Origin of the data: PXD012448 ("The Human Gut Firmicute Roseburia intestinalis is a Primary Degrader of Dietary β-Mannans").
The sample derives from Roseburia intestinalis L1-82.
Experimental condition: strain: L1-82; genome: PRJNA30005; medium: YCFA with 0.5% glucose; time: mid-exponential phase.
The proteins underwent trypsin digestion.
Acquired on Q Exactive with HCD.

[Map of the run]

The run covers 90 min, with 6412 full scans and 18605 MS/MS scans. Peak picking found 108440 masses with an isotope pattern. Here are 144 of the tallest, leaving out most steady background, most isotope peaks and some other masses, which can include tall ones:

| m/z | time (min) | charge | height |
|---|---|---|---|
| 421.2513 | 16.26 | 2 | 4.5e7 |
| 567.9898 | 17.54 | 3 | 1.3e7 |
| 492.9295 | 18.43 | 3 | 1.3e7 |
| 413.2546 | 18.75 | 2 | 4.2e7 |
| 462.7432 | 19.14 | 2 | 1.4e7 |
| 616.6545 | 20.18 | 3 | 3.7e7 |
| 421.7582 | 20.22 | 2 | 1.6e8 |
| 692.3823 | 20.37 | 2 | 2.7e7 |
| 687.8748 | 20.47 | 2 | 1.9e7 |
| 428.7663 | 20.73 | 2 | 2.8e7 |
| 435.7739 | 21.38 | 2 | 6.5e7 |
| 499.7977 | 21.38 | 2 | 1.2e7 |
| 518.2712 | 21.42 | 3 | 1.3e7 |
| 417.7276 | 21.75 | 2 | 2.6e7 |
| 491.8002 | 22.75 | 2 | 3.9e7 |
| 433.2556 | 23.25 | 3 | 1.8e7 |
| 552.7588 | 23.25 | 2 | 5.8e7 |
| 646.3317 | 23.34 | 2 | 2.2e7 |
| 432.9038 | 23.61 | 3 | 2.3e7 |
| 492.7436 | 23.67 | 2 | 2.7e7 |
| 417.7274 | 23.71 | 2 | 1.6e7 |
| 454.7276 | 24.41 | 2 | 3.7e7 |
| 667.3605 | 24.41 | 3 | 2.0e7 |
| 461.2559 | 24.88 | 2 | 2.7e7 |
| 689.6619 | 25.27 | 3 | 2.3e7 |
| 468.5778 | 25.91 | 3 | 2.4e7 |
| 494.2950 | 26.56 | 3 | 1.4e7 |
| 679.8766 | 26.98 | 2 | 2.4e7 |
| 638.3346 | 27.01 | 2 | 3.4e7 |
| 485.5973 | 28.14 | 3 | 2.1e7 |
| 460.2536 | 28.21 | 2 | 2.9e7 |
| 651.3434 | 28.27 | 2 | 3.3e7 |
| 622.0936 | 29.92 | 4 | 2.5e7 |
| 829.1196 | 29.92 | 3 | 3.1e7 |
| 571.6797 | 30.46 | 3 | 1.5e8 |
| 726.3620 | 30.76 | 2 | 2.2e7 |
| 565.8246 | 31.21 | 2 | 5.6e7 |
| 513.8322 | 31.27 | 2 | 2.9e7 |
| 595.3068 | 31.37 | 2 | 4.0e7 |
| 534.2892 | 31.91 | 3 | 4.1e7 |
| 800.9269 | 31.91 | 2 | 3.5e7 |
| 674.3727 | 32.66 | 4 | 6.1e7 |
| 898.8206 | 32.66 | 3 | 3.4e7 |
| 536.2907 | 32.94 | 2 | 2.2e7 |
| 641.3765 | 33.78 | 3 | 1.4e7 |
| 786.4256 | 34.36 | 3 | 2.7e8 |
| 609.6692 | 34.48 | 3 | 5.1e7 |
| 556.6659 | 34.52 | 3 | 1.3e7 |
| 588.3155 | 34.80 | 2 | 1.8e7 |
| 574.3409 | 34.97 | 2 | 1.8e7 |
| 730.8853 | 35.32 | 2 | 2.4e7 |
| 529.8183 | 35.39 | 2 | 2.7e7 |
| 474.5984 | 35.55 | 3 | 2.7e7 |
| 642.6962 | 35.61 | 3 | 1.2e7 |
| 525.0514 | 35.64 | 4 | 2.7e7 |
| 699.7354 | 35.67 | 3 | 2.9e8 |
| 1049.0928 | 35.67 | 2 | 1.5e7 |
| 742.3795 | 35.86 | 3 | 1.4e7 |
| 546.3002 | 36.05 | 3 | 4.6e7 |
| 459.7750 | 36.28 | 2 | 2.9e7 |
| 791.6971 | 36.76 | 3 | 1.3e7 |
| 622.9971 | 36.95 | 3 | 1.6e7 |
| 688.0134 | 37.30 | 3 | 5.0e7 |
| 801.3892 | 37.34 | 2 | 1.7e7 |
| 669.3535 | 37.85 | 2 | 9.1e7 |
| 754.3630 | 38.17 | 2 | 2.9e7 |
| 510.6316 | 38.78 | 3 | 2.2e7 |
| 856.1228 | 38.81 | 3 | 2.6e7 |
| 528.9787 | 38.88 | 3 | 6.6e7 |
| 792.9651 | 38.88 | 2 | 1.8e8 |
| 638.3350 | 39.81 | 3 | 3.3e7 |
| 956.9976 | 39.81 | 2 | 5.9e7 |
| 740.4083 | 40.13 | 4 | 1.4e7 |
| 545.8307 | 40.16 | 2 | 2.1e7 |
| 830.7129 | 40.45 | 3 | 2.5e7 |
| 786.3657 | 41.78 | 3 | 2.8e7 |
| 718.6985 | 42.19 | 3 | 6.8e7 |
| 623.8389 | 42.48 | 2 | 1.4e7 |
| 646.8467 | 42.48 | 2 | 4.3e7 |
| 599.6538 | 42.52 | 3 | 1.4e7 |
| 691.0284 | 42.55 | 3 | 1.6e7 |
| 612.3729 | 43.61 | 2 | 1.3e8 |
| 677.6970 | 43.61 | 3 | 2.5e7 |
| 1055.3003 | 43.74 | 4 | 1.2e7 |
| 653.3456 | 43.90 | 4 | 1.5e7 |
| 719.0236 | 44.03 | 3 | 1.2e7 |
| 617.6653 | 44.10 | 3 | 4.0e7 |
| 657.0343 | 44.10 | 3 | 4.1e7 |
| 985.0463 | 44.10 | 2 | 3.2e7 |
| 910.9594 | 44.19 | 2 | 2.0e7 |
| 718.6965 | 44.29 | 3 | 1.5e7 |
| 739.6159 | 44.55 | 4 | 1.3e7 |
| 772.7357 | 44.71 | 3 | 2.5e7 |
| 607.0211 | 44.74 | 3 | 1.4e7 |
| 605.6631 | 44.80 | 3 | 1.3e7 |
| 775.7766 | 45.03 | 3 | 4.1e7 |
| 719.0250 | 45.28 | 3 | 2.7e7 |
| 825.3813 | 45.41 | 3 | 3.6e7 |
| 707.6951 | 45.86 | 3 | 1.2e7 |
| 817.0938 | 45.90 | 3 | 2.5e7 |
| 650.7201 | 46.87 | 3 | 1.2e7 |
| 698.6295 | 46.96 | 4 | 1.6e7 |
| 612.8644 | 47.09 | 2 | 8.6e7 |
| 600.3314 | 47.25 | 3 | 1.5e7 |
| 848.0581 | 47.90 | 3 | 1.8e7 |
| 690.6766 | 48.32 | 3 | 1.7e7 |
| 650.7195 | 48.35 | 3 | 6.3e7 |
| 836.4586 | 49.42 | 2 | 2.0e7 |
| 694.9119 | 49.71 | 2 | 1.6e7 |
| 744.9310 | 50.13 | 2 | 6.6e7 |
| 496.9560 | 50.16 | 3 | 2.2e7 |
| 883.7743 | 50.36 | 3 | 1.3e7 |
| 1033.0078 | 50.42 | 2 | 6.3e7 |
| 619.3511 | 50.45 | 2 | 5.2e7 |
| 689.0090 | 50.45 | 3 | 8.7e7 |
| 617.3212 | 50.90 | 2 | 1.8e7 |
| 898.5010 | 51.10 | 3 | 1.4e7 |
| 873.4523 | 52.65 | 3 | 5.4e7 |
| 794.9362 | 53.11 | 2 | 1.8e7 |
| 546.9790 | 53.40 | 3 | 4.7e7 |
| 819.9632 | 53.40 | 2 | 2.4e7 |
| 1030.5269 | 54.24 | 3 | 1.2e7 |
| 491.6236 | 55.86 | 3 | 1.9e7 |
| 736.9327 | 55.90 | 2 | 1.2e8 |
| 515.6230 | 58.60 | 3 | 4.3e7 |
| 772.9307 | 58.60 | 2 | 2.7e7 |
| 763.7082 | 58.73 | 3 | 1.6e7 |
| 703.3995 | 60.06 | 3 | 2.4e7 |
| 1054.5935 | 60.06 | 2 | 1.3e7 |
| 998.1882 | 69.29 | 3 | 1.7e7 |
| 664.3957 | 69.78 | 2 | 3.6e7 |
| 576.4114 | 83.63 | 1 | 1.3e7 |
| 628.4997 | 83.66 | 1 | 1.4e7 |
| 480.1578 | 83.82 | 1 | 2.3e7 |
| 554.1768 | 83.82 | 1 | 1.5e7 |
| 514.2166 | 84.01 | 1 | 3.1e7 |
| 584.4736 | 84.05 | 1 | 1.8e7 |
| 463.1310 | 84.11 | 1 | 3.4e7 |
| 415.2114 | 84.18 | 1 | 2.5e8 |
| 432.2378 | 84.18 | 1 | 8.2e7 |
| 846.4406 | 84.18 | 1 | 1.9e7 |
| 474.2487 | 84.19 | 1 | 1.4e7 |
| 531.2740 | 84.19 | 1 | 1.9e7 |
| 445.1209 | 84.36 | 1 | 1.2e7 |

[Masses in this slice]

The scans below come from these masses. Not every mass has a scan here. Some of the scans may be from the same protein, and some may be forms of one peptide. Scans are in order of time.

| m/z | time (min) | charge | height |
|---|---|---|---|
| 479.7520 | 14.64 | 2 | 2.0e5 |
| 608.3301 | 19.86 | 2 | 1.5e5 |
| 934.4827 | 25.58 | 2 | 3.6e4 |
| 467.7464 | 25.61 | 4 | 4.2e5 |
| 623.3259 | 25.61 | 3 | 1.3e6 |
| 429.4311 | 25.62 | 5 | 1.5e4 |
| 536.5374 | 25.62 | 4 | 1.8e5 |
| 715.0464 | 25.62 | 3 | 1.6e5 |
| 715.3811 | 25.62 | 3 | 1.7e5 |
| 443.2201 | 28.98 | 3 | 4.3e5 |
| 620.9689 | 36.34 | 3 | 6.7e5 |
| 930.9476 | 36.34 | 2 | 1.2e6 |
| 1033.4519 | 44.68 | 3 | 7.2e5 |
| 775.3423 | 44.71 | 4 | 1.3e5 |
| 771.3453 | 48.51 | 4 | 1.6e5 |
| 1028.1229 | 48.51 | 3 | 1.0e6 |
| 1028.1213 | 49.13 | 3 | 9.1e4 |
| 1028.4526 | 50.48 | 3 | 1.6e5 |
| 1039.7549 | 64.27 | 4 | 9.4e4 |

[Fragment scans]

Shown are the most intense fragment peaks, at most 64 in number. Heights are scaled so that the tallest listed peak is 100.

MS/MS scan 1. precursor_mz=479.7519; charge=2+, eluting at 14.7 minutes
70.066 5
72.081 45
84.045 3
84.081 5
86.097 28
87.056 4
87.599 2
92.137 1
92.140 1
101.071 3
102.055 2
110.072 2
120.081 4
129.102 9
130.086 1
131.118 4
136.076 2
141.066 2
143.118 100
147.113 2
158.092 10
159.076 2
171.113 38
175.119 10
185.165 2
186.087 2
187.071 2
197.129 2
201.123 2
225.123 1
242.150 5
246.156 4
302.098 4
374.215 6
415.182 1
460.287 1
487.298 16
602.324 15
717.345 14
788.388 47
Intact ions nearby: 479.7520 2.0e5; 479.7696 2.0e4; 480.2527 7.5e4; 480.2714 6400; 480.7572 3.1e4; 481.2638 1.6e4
Peak identities:
175.119,y(1) +R
246.156,y(2) +A
374.215,y(3) +Q
487.298,y(4) +I
602.324,y(5) +D
717.345,y(6) +D
788.388,y(7) +A
171.113,b(2) +AV
242.150,b(3) +A
158.092,y(1)-17
143.118,a(2)
159.076,AD-28 internal
187.071,AD internal
302.098,ADD internal
415.182,ADDI internal
72.081,imm(V)
84.045,imm(Q-17)
86.097,imm(L/I)
101.071,imm(Q)
ID: AVADDIQAR
Assignment confidence: 99%
Protein: ABC transporter, solute-binding protein (RIL182_01586, C7G847)

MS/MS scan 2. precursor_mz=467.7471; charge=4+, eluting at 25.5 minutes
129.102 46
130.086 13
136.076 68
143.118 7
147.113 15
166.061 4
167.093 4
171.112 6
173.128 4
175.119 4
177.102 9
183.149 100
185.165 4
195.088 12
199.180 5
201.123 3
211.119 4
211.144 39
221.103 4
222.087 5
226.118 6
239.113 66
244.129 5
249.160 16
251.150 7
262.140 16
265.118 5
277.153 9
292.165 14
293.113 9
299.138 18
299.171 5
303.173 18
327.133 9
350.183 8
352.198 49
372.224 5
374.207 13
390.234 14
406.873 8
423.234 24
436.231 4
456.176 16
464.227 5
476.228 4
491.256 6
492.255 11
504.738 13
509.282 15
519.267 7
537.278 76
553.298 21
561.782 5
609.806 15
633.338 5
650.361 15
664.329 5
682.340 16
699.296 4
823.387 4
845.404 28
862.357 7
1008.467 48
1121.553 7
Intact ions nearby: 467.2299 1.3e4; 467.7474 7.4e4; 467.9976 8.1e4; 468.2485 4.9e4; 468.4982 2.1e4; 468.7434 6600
Peak identities:
147.113,y(1) +K
262.140,y(2) +D
390.234,y(3) +K
553.298,y(4) +Y
277.153,y(4)^2
682.340,y(5) +E
845.404,y(6) +Y
1008.467,y(7) +Y
504.738,y(7)^2
1121.553,y(8) +I
609.806,y(9)^2 +P
406.873,y(9)^3
239.113,b(2) +TH
352.198,b(3) +L
423.234,b(4) +A
537.278,b(5) +N
650.361,b(6) +L
374.207,b(7)^2 +P
129.102,y(1)-18
130.086,y(1)-17
244.129,y(2)-18
372.224,y(3)-18
664.329,y(5)-18
221.103,b(2)-18
519.267,b(5)-18
633.338,b(6)-17
211.119,a(2)
509.282,a(5)
183.149,LP-28 internal
211.144,LP internal
251.150,HL internal
265.118,YE-28 internal
292.165,YK internal
293.113,YE internal
299.138,YY-28 internal
299.171,LAN internal
327.133,YY internal
436.231,HLAN internal
456.176,YYE internal
136.076,imm(Y)
ID: THLANLPIYYEYKDK
Assignment confidence: 99%
Protein: ABC transporter, solute-binding protein (RIL182_01586, C7G847)

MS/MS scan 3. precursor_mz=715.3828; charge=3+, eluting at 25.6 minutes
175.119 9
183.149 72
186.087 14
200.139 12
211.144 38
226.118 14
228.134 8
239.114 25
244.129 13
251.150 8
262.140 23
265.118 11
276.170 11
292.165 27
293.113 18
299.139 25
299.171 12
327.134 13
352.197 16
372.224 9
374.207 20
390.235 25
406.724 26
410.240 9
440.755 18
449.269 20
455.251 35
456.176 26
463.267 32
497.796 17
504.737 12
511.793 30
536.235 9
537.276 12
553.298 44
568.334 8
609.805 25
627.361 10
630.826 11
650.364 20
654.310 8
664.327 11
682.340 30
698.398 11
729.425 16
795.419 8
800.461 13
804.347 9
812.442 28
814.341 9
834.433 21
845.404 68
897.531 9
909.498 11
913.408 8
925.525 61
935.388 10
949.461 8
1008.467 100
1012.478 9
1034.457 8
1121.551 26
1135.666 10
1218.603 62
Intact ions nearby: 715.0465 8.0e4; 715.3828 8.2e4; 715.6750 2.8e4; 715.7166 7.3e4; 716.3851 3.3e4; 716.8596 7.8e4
Peak identities:
262.140,y(2) +DK
390.235,y(3) +K
553.298,y(4) +Y
682.340,y(5) +E
845.404,y(6) +Y
1008.467,y(7) +Y
504.737,y(7)^2
1121.551,y(8) +I
1218.603,y(9) +P
609.805,y(9)^2
276.170,b(2) +FK
627.361,b(5) +THL
698.398,b(6) +A
812.442,b(7) +N
406.724,b(7)^2
925.525,b(8) +L
463.267,b(8)^2
511.793,b(9)^2 +P
1135.666,b(10) +I
568.334,b(10)^2
244.129,y(2)-18
372.224,y(3)-18
664.327,y(5)-18
795.419,b(7)-17
897.531,a(8)
183.149,LP-28 internal
186.087,AN internal
200.139,NL-28 internal
211.144,LP internal
228.134,NL internal
239.114,TH internal
251.150,HL internal
265.118,YE-28 internal
292.165,YK internal
293.113,YE internal
299.139,YY-28 internal
299.171,LAN internal
327.134,YY internal
352.197,THL internal
374.207,PIY internal
456.176,YYE internal
536.235,EYKD internal
ID: FKTHLANLPIYYEYKDK with an M+1 precursor
Assignment confidence: 99%
Protein: ABC transporter, solute-binding protein (RIL182_01586, C7G847)

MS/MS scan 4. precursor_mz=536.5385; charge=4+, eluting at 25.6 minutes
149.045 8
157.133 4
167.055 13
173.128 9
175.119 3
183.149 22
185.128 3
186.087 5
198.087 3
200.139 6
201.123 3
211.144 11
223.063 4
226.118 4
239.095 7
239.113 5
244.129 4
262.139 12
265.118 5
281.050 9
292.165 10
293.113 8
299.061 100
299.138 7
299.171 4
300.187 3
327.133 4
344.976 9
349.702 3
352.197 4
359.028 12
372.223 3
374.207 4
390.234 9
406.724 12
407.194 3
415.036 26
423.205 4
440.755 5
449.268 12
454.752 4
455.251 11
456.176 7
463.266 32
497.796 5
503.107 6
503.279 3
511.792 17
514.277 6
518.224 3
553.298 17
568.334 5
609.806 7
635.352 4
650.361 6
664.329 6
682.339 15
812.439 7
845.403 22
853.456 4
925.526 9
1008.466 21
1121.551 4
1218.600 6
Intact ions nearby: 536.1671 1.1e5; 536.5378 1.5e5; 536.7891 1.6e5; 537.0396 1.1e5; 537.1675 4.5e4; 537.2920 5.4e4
Relative to scan 2, the neutral mass is about 275.17 Da heavier. The peaks in common include scan 2's y(2), y(3), y(4), y(5), y(6), y(7), y(8) and y(9)^2. Moved by the same mass, divided by the ion's charge: that scan's b(2) to 514.277 (b(4) here), b(5) to 812.439 (b(7) here), b(6) to 925.526 (b(8) here), b(7)^2 to 511.792 (b(9)^2 here).
Peak identities:
262.139,y(2) +DK
390.234,y(3) +K
553.298,y(4) +Y
682.339,y(5) +E
845.403,y(6) +Y
423.205,y(6)^2
1008.466,y(7) +Y
1121.551,y(8) +I
1218.600,y(9) +P
609.806,y(9)^2
514.277,b(4)
349.702,b(6)^2 +LA
812.439,b(7) +N
406.724,b(7)^2
925.526,b(8) +L
463.266,b(8)^2
511.792,b(9)^2 +P
568.334,b(10)^2 +I
244.129,y(2)-18
372.223,y(3)-18
664.329,y(5)-18
454.752,b(8)-17^2
503.279,b(9)-17^2
299.171,LAN internal
352.197,THL internal
374.207,PIY internal
407.194,YKD internal
456.176,YYE internal
ID: FKTHLANLPIYYEYKDK
Assignment confidence: 99%
Protein: ABC transporter, solute-binding protein (RIL182_01586, C7G847)

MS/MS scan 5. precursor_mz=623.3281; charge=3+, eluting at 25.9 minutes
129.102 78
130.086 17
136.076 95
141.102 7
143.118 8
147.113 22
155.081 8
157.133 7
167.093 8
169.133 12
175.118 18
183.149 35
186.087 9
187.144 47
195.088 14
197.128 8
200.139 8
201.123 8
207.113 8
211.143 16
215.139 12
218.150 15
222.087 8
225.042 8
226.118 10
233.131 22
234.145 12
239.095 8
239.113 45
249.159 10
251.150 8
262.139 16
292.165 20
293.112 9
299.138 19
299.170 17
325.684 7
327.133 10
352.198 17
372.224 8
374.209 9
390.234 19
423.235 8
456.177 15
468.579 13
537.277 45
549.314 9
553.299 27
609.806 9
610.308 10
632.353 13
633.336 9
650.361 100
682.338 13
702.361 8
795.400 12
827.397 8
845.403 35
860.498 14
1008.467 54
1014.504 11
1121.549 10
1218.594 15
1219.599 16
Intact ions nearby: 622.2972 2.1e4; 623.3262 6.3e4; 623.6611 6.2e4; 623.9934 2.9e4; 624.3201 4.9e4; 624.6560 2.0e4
Same neutral mass as scan 2, at another charge and at about the same time. The peaks in common include scan 2's y(2), y(3), y(4), y(5), y(6), y(7), y(8) and y(9)^2.
Peak identities:
147.113,y(1) +K
262.139,y(2) +D
390.234,y(3) +K
553.299,y(4) +Y
682.338,y(5) +E
845.403,y(6) +Y
1008.467,y(7) +Y
1121.549,y(8) +I
1218.594,y(9) +P
609.806,y(9)^2
239.113,b(2) +TH
352.198,b(3) +L
423.235,b(4) +A
537.277,b(5) +N
650.361,b(6) +L
325.684,b(6)^2
374.209,b(7)^2 +P
860.498,b(8) +I
129.102,y(1)-18
130.086,y(1)-17
372.224,y(3)-18
827.397,y(6)-18
632.353,b(6)-18
633.336,b(6)-17
795.400,b(13)-17^2
183.149,LP-28 internal
186.087,AN internal
211.143,LP internal
251.150,HL internal
292.165,YK internal
293.112,YE internal
299.138,YY-28 internal
299.170,LAN internal
327.133,YY internal
456.177,YYE internal
136.076,imm(Y)
610.308,y(9)^2 iso1
1219.599,y(9) iso1
ID: THLANLPIYYEYKDK
Assignment confidence: 99%
Protein: ABC transporter, solute-binding protein (RIL182_01586, C7G847)

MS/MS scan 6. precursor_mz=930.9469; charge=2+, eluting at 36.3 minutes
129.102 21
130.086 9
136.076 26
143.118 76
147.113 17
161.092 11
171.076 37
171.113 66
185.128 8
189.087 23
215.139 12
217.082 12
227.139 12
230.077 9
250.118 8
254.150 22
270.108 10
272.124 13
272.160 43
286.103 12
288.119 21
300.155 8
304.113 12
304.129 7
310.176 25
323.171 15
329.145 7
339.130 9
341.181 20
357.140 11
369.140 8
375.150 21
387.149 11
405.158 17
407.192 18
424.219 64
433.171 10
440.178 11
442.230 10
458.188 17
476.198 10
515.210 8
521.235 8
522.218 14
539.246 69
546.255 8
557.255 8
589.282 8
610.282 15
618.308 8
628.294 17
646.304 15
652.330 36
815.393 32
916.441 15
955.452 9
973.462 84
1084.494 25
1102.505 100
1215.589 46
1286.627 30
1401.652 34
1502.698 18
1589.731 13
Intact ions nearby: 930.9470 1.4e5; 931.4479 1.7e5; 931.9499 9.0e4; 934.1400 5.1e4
Peak identities:
147.113,y(1) +K
310.176,y(2) +Y
424.219,y(3) +N
539.246,y(4) +D
652.330,y(5) +L
815.393,y(6) +Y
916.441,y(7) +T
973.462,y(8) +G
1102.505,y(9) +E
1215.589,y(10) +I
1286.627,y(11) +A
1401.652,y(12) +D
1502.698,y(13) +T
1589.731,y(14) +S
171.113,b(2) +GI
272.160,b(3) +T
646.304,b(7)
129.102,y(1)-18
130.086,y(1)-17
407.192,y(3)-17
521.235,y(4)-18
522.218,y(4)-17
955.452,y(8)-18
1084.494,y(9)-18
254.150,b(3)-18
341.181,b(4)-18
442.230,b(5)-18
557.255,b(6)-18
628.294,b(7)-18
143.118,a(2)
618.308,a(7)
161.092,TS-28 internal
171.076,TS-18 internal
185.128,AI internal
189.087,TS internal
215.139,IT internal
217.082,TD internal
230.077,DN internal
270.108,TDA-18 internal
286.103,STD-18 internal
288.119,TDA internal
300.155,DAI internal
304.113,STD internal
375.150,STDA internal
405.158,TSTD internal
136.076,imm(Y)
ID: GITSTDAIEGTYLDNYK
Assignment confidence: 99%
Protein: ABC transporter, solute-binding protein (RIL182_01586, C7G847)

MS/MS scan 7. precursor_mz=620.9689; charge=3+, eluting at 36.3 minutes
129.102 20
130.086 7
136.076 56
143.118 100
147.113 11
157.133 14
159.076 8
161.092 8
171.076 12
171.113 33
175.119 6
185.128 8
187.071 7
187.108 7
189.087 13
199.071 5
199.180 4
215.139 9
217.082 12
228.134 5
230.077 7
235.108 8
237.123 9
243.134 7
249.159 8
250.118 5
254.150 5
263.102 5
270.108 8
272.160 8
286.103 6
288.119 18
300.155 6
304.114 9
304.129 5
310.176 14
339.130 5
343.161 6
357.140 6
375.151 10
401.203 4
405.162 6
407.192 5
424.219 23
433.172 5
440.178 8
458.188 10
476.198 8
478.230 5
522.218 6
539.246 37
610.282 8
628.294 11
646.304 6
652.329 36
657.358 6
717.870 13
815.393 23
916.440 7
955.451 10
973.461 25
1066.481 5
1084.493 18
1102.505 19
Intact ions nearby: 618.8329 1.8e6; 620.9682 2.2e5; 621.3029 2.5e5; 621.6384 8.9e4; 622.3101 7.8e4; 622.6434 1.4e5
The same neutral mass as scan 6, in a different charge state and at about the same time. Recurring here: that scan's y(2), y(3), y(4), y(5), y(6), y(7), y(8) and y(9).
Peak identities:
147.113,y(1) +K
310.176,y(2) +Y
424.219,y(3) +N
539.246,y(4) +D
652.329,y(5) +L
815.393,y(6) +Y
916.440,y(7) +T
973.461,y(8) +G
1102.505,y(9) +E
171.113,b(2) +GI
272.160,b(3) +T
646.304,b(7)
129.102,y(1)-18
130.086,y(1)-17
407.192,y(3)-17
522.218,y(4)-17
955.451,y(8)-18
478.230,y(8)-18^2
1084.493,y(9)-18
254.150,b(3)-18
628.294,b(7)-18
143.118,a(2)
157.133,AI-28 internal
159.076,GT internal
161.092,TS-28 internal
171.076,TS-18 internal
185.128,AI internal
187.071,DA internal
189.087,TS internal
199.071,TD-18 internal
215.139,IT internal
217.082,TD internal
230.077,DN internal
243.134,IE internal
270.108,TDA-18 internal
286.103,STD-18 internal
288.119,TDA internal
300.155,DAI internal
304.114,STD internal
343.161,LDN internal
375.151,STDA internal
401.203,TDAI internal
405.162,TSTD internal
136.076,imm(Y)
ID: GITSTDAIEGTYLDNYK
Assignment confidence: 99%
Protein: ABC transporter, solute-binding protein (RIL182_01586, C7G847)

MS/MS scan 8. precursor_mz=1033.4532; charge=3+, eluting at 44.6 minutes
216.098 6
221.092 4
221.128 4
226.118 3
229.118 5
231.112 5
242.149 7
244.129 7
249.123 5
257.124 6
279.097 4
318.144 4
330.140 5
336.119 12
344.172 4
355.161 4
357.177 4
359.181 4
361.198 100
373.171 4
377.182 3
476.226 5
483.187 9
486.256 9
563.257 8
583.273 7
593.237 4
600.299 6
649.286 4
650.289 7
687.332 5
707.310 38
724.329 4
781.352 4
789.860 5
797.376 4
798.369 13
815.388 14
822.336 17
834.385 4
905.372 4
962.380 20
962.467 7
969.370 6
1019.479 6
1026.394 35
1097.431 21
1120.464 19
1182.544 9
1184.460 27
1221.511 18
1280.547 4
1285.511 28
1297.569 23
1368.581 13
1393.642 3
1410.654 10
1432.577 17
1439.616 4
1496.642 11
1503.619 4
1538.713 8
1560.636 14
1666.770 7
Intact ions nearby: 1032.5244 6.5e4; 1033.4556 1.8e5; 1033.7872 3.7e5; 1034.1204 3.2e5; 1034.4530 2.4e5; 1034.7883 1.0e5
Peak identities:
361.198,y(2) +WR
476.226,y(3) +D
563.257,y(4) +S
650.289,y(5) +S
707.310,y(6) +G
822.336,y(7) +D
969.370,y(8) +M(ox)
1026.394,y(9) +G
1097.431,y(10) +A
1184.460,y(11) +S
1285.511,y(12) +T
1432.577,y(13) +F
1503.619,y(14) +A
1560.636,y(15) +G
244.129,b(2) +KD
373.171,b(3) +E
486.256,b(4) +I
600.299,b(5) +N
687.332,b(6) +S
344.172,b(6)^2
815.388,b(7) +Q
1019.479,b(9) +FG
1182.544,b(10) +Y
1297.569,b(11) +D
649.286,b(11)^2
1410.654,b(12) +L
1538.713,b(13) +Q
798.369,b(14)^2 +G
1666.770,b(15) +A
905.372,y(8)-64
1120.464,y(11)-64
1221.511,y(12)-64
1368.581,y(13)-64
1439.616,y(14)-64
1496.642,y(15)-64
226.118,b(2)-18
355.161,b(3)-18
583.273,b(5)-17
797.376,b(7)-18
1280.547,b(11)-17
789.860,b(14)-17^2
216.098,SQ internal
221.092,GY internal
221.128,FT-28 internal
229.118,DL internal
231.112,FT-18 internal
242.149,LQ internal
249.123,FT internal
257.124,QGA internal
279.097,YD internal
330.140,NSQ internal
336.119,GYD internal
357.177,EIN internal
377.182,GAFT internal
483.187,FGYD internal
ID: KDEINSQFGYDLQGAFTSAGM(ox)DGSSDWR
Assignment confidence: 99%
Protein: ABC transporter, solute-binding protein (RIL182_01586, C7G847)

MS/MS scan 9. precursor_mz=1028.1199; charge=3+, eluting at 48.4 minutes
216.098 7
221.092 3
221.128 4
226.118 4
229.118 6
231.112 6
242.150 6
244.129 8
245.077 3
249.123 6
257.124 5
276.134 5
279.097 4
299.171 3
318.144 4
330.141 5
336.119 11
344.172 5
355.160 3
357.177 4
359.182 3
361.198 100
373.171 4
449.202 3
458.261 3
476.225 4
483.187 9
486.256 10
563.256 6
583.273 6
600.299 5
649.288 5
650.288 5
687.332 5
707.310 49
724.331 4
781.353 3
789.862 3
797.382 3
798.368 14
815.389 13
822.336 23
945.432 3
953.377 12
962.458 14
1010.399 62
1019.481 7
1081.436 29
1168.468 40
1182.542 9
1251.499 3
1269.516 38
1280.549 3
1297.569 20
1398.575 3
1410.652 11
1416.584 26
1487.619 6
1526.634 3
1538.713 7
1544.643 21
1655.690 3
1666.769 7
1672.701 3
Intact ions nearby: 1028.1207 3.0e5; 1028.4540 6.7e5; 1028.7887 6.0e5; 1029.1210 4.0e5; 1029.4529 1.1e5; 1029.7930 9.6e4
Relative to scan 8, the neutral mass is about 16.00 Da lighter. Recurring here: scan 8's b(14)^2, b(15), y(2), y(3), y(4), y(5), y(6) and y(7). Moved by the same mass: that scan's y(8) to 953.377, y(9) to 1010.399, y(10) to 1081.436, y(11) to 1168.468, y(12) to 1269.516.
Peak identities:
361.198,y(2) +WR
476.225,y(3) +D
563.256,y(4) +S
650.288,y(5) +S
707.310,y(6) +G
822.336,y(7) +D
953.377,y(8) +M
1010.399,y(9) +G
1081.436,y(10) +A
1168.468,y(11) +S
1269.516,y(12) +T
1416.584,y(13) +F
1487.619,y(14) +A
1544.643,y(15) +G
1672.701,y(16) +Q
244.129,b(2) +KD
373.171,b(3) +E
486.256,b(4) +I
600.299,b(5) +N
687.332,b(6) +S
344.172,b(6)^2
815.389,b(7) +Q
962.458,b(8) +F
1019.481,b(9) +G
1182.542,b(10) +Y
1297.569,b(11) +D
649.288,b(11)^2
1410.652,b(12) +L
1538.713,b(13) +Q
798.368,b(14)^2 +G
1666.769,b(15) +A
1251.499,y(12)-18
1398.575,y(13)-18
1526.634,y(15)-18
226.118,b(2)-18
355.160,b(3)-18
583.273,b(5)-17
797.382,b(7)-18
945.432,b(8)-17
1280.549,b(11)-17
789.862,b(14)-17^2
458.261,a(4)
216.098,SQ internal
221.092,GY internal
221.128,FT-28 internal
229.118,DL internal
231.112,FT-18 internal
242.150,LQ internal
245.077,DE internal
249.123,FT internal
257.124,QGA internal
276.134,QF internal
279.097,YD internal
299.171,LQG internal
330.141,NSQ internal
336.119,GYD internal
357.177,EIN internal
449.202,GYDL internal
483.187,FGYD internal
ID: KDEINSQFGYDLQGAFTSAGMDGSSDWR
Assignment confidence: 99%
Protein: ABC transporter, solute-binding protein (RIL182_01586, C7G847)

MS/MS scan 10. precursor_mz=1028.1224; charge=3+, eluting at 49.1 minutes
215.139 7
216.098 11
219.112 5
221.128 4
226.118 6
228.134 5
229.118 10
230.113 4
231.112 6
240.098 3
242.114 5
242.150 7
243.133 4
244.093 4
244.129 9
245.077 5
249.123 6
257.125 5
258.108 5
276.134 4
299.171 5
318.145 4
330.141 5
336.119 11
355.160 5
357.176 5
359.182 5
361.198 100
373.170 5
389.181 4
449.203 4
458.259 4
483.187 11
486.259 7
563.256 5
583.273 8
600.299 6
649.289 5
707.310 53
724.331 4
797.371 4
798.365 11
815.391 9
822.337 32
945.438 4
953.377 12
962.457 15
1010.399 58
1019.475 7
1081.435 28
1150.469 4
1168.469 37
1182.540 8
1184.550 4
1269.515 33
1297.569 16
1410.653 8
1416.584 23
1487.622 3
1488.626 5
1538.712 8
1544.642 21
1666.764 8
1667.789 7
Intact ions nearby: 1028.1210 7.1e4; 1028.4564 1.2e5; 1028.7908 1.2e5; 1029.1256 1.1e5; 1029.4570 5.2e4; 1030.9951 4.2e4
The same precursor as scan 9. Shared peaks include that scan's y(8), y(9), y(10), y(11), y(12), y(13), y(14) and y(15).
Peak identities:
361.198,y(2) +WR
563.256,y(4) +SD
707.310,y(6) +GS
822.337,y(7) +D
953.377,y(8) +M
1010.399,y(9) +G
1081.435,y(10) +A
1168.469,y(11) +S
1269.515,y(12) +T
1416.584,y(13) +F
1487.622,y(14) +A
1544.642,y(15) +G
244.129,b(2) +KD
373.170,b(3) +E
486.259,b(4) +I
600.299,b(5) +N
815.391,b(7) +SQ
962.457,b(8) +F
1019.475,b(9) +G
1182.540,b(10) +Y
1297.569,b(11) +D
649.289,b(11)^2
1410.653,b(12) +L
1538.712,b(13) +Q
798.365,b(14)^2 +G
1666.764,b(15) +A
226.118,b(2)-18
355.160,b(3)-18
583.273,b(5)-17
797.371,b(7)-18
945.438,b(8)-17
458.259,a(4)
215.139,EI-28 internal
216.098,SQ internal
219.112,AF internal
221.128,FT-28 internal
228.134,IN internal
229.118,DL internal
231.112,FT-18 internal
242.150,LQ internal
243.133,EI internal
245.077,DE internal
249.123,FT internal
257.125,QGA internal
276.134,QF internal
299.171,LQG internal
330.141,NSQ internal
336.119,GYD internal
357.176,EIN internal
449.203,GYDL internal
483.187,FGYD internal
1488.626,y(14) iso1
ID: KDEINSQFGYDLQGAFTSAGMDGSSDWR
Assignment confidence: 99%
Protein: ABC transporter, solute-binding protein (RIL182_01586, C7G847)

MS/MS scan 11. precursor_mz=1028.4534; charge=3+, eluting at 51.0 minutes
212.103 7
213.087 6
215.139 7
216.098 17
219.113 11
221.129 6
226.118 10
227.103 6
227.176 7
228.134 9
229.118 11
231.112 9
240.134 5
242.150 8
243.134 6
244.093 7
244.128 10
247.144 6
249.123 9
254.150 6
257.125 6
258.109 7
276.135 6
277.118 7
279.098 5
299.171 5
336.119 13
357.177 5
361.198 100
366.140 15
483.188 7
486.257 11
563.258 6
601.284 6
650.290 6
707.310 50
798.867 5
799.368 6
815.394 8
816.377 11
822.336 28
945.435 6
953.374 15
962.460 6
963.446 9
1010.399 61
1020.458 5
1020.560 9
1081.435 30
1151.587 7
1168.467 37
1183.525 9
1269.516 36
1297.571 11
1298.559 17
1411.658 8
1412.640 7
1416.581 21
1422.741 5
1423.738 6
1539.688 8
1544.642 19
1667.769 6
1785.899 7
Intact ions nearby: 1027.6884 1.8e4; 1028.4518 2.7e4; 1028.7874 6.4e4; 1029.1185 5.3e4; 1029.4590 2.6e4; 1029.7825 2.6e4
Against scan 10, this peptide measures about 0.99 Da heavier. Recurring here: scan 10's y(7), y(8), y(9), y(10), y(11), y(12), y(13) and y(15). Moved by the same mass: that scan's b(5) to 601.284, b(7) to 816.377, b(8) to 963.446, b(9) to 1020.458, b(10) to 1183.525.
Peak identities:
361.198,y(2) +WR
563.258,y(4) +SD
650.290,y(5) +S
707.310,y(6) +G
822.336,y(7) +D
953.374,y(8) +M
1010.399,y(9) +G
1081.435,y(10) +A
1168.467,y(11) +S
1269.516,y(12) +T
1416.581,y(13) +F
1544.642,y(15) +GA
244.128,b(2) +KD
486.257,b(4) +EI
601.284,b(5) +N(deam)
816.377,b(7) +SQ
963.446,b(8) +F
1020.458,b(9) +G
1183.525,b(10) +Y
1298.559,b(11) +D
1539.688,b(13) +LQ
798.867,b(14)^2 +G
1667.769,b(15) +A
226.118,b(2)-18
227.103,b(2)-17
945.435,b(8)-18
215.139,EI-28 internal
216.098,SQ internal
219.113,AF internal
221.129,FT-28 internal
229.118,IN(deam) internal
231.112,FT-18 internal
242.150,LQ internal
243.134,EI internal
249.123,FT internal
257.125,QGA internal
276.135,QF internal
279.098,YD internal
299.171,LQG internal
336.119,GYD internal
357.177,DLQ internal
483.188,FGYD internal
799.368,b(14)^2 iso1
ID: KDEIN(deam)SQFGYDLQGAFTSAGMDGSSDWR
Assignment confidence: 90%
Runners-up: KDEINSQ(deam)FGYDLQGAFTSAGMDGSSDWR (5%)
Too few site-determining ions to place the modification firmly.
Protein: ABC transporter, solute-binding protein (RIL182_01586, C7G847)

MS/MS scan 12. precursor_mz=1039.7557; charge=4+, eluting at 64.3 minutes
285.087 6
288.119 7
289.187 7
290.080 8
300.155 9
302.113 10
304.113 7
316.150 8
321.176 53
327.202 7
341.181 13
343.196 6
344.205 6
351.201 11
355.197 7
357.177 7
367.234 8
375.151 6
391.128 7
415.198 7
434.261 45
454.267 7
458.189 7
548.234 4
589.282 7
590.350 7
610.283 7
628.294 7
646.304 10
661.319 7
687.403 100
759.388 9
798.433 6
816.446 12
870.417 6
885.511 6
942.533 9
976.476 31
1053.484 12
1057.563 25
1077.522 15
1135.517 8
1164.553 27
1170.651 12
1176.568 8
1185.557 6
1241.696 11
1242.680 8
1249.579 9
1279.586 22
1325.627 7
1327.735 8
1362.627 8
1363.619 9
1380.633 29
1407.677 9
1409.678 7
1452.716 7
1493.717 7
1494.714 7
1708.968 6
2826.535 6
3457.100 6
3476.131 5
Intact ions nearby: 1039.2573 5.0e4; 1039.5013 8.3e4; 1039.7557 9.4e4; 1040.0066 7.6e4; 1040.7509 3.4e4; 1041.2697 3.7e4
Peak identities:
321.176,y(3) +SSK
434.261,y(4) +L
590.350,y(6) +GV
687.403,y(7) +P
344.205,y(7)^2
816.446,y(8) +E
976.476,y(9) +C(cam)
1077.522,y(10) +T
1164.553,y(11) +S
1279.586,y(12) +D
1380.633,y(13) +T
1493.717,y(14) +I
646.304,b(7)
759.388,b(8) +I
798.433,y(8)-18
1362.627,y(13)-18
1407.677,y(24)-18^2
341.181,b(4)-18
628.294,b(7)-18
870.417,b(9)-18
288.119,TDA internal
290.080,C(cam)E internal
300.155,DAI internal
302.113,WD internal
304.113,STD internal
367.234,PGVL internal
375.151,STDA internal
391.128,TC(cam)E internal
415.198,IWD internal
454.267,PGVLS internal
1363.619,y(13)-18 iso1
1494.714,y(14) iso1
ID: GITSTDAIEGTYLDNYKQIWDLYITDSTC(cam)EPGVLSSK with an M+2 precursor
Assignment confidence: 80%
Runners-up: GITSTDAIEGTYLDN(deam)YKQIWDLYITDSTC(cam)EPGVLSSK with an M+1 precursor (5%)
Either deamidation, or the instrument picked a heavier isotope.
Protein: ABC transporter, solute-binding protein (RIL182_01586, C7G847)

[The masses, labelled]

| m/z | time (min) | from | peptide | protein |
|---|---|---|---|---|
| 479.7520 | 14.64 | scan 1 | AVADDIQAR | ABC transporter, solute-binding protein (C7G847) |
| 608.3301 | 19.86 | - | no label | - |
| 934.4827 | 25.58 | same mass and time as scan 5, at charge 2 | THLANLPIYYEYKDK | ABC transporter, solute-binding protein (C7G847) |
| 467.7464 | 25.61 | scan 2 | THLANLPIYYEYKDK | ABC transporter, solute-binding protein (C7G847) |
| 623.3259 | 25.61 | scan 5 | THLANLPIYYEYKDK | ABC transporter, solute-binding protein (C7G847) |
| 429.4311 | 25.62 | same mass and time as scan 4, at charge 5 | FKTHLANLPIYYEYKDK | ABC transporter, solute-binding protein (C7G847) |
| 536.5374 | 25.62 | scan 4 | FKTHLANLPIYYEYKDK | ABC transporter, solute-binding protein (C7G847) |
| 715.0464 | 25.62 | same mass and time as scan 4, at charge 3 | FKTHLANLPIYYEYKDK | ABC transporter, solute-binding protein (C7G847) |
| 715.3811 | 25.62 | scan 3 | FKTHLANLPIYYEYKDK with an M+1 precursor | ABC transporter, solute-binding protein (C7G847) |
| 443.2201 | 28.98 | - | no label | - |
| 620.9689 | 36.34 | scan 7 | GITSTDAIEGTYLDNYK | ABC transporter, solute-binding protein (C7G847) |
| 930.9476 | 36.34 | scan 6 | GITSTDAIEGTYLDNYK | ABC transporter, solute-binding protein (C7G847) |
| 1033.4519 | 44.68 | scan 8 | KDEINSQFGYDLQGAFTSAGM(ox)DGSSDWR | ABC transporter, solute-binding protein (C7G847) |
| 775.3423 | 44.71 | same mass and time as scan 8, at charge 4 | KDEINSQFGYDLQGAFTSAGM(ox)DGSSDWR | ABC transporter, solute-binding protein (C7G847) |
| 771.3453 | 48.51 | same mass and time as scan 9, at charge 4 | KDEINSQFGYDLQGAFTSAGMDGSSDWR | ABC transporter, solute-binding protein (C7G847) |
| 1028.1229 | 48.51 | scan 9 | KDEINSQFGYDLQGAFTSAGMDGSSDWR | ABC transporter, solute-binding protein (C7G847) |
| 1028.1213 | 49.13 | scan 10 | KDEINSQFGYDLQGAFTSAGMDGSSDWR | ABC transporter, solute-binding protein (C7G847) |
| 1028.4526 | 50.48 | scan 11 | KDEIN(deam)SQFGYDLQGAFTSAGMDGSSDWR (site uncertain) | ABC transporter, solute-binding protein (C7G847) |
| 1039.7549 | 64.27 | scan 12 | GITSTDAIEGTYLDNYKQIWDLYITDSTC(cam)EPGVLSSK with an M+2 precursor (uncertain) | ABC transporter, solute-binding protein (C7G847) |

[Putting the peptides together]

- Scans 1, 2, 3, 4, 5, 6, 7, 8, 9, 10, 11 and 12: 6 peptides of ABC transporter, solute-binding protein (RIL182_01586, C7G847). These scans cover residues 211-301 of its 487 residues.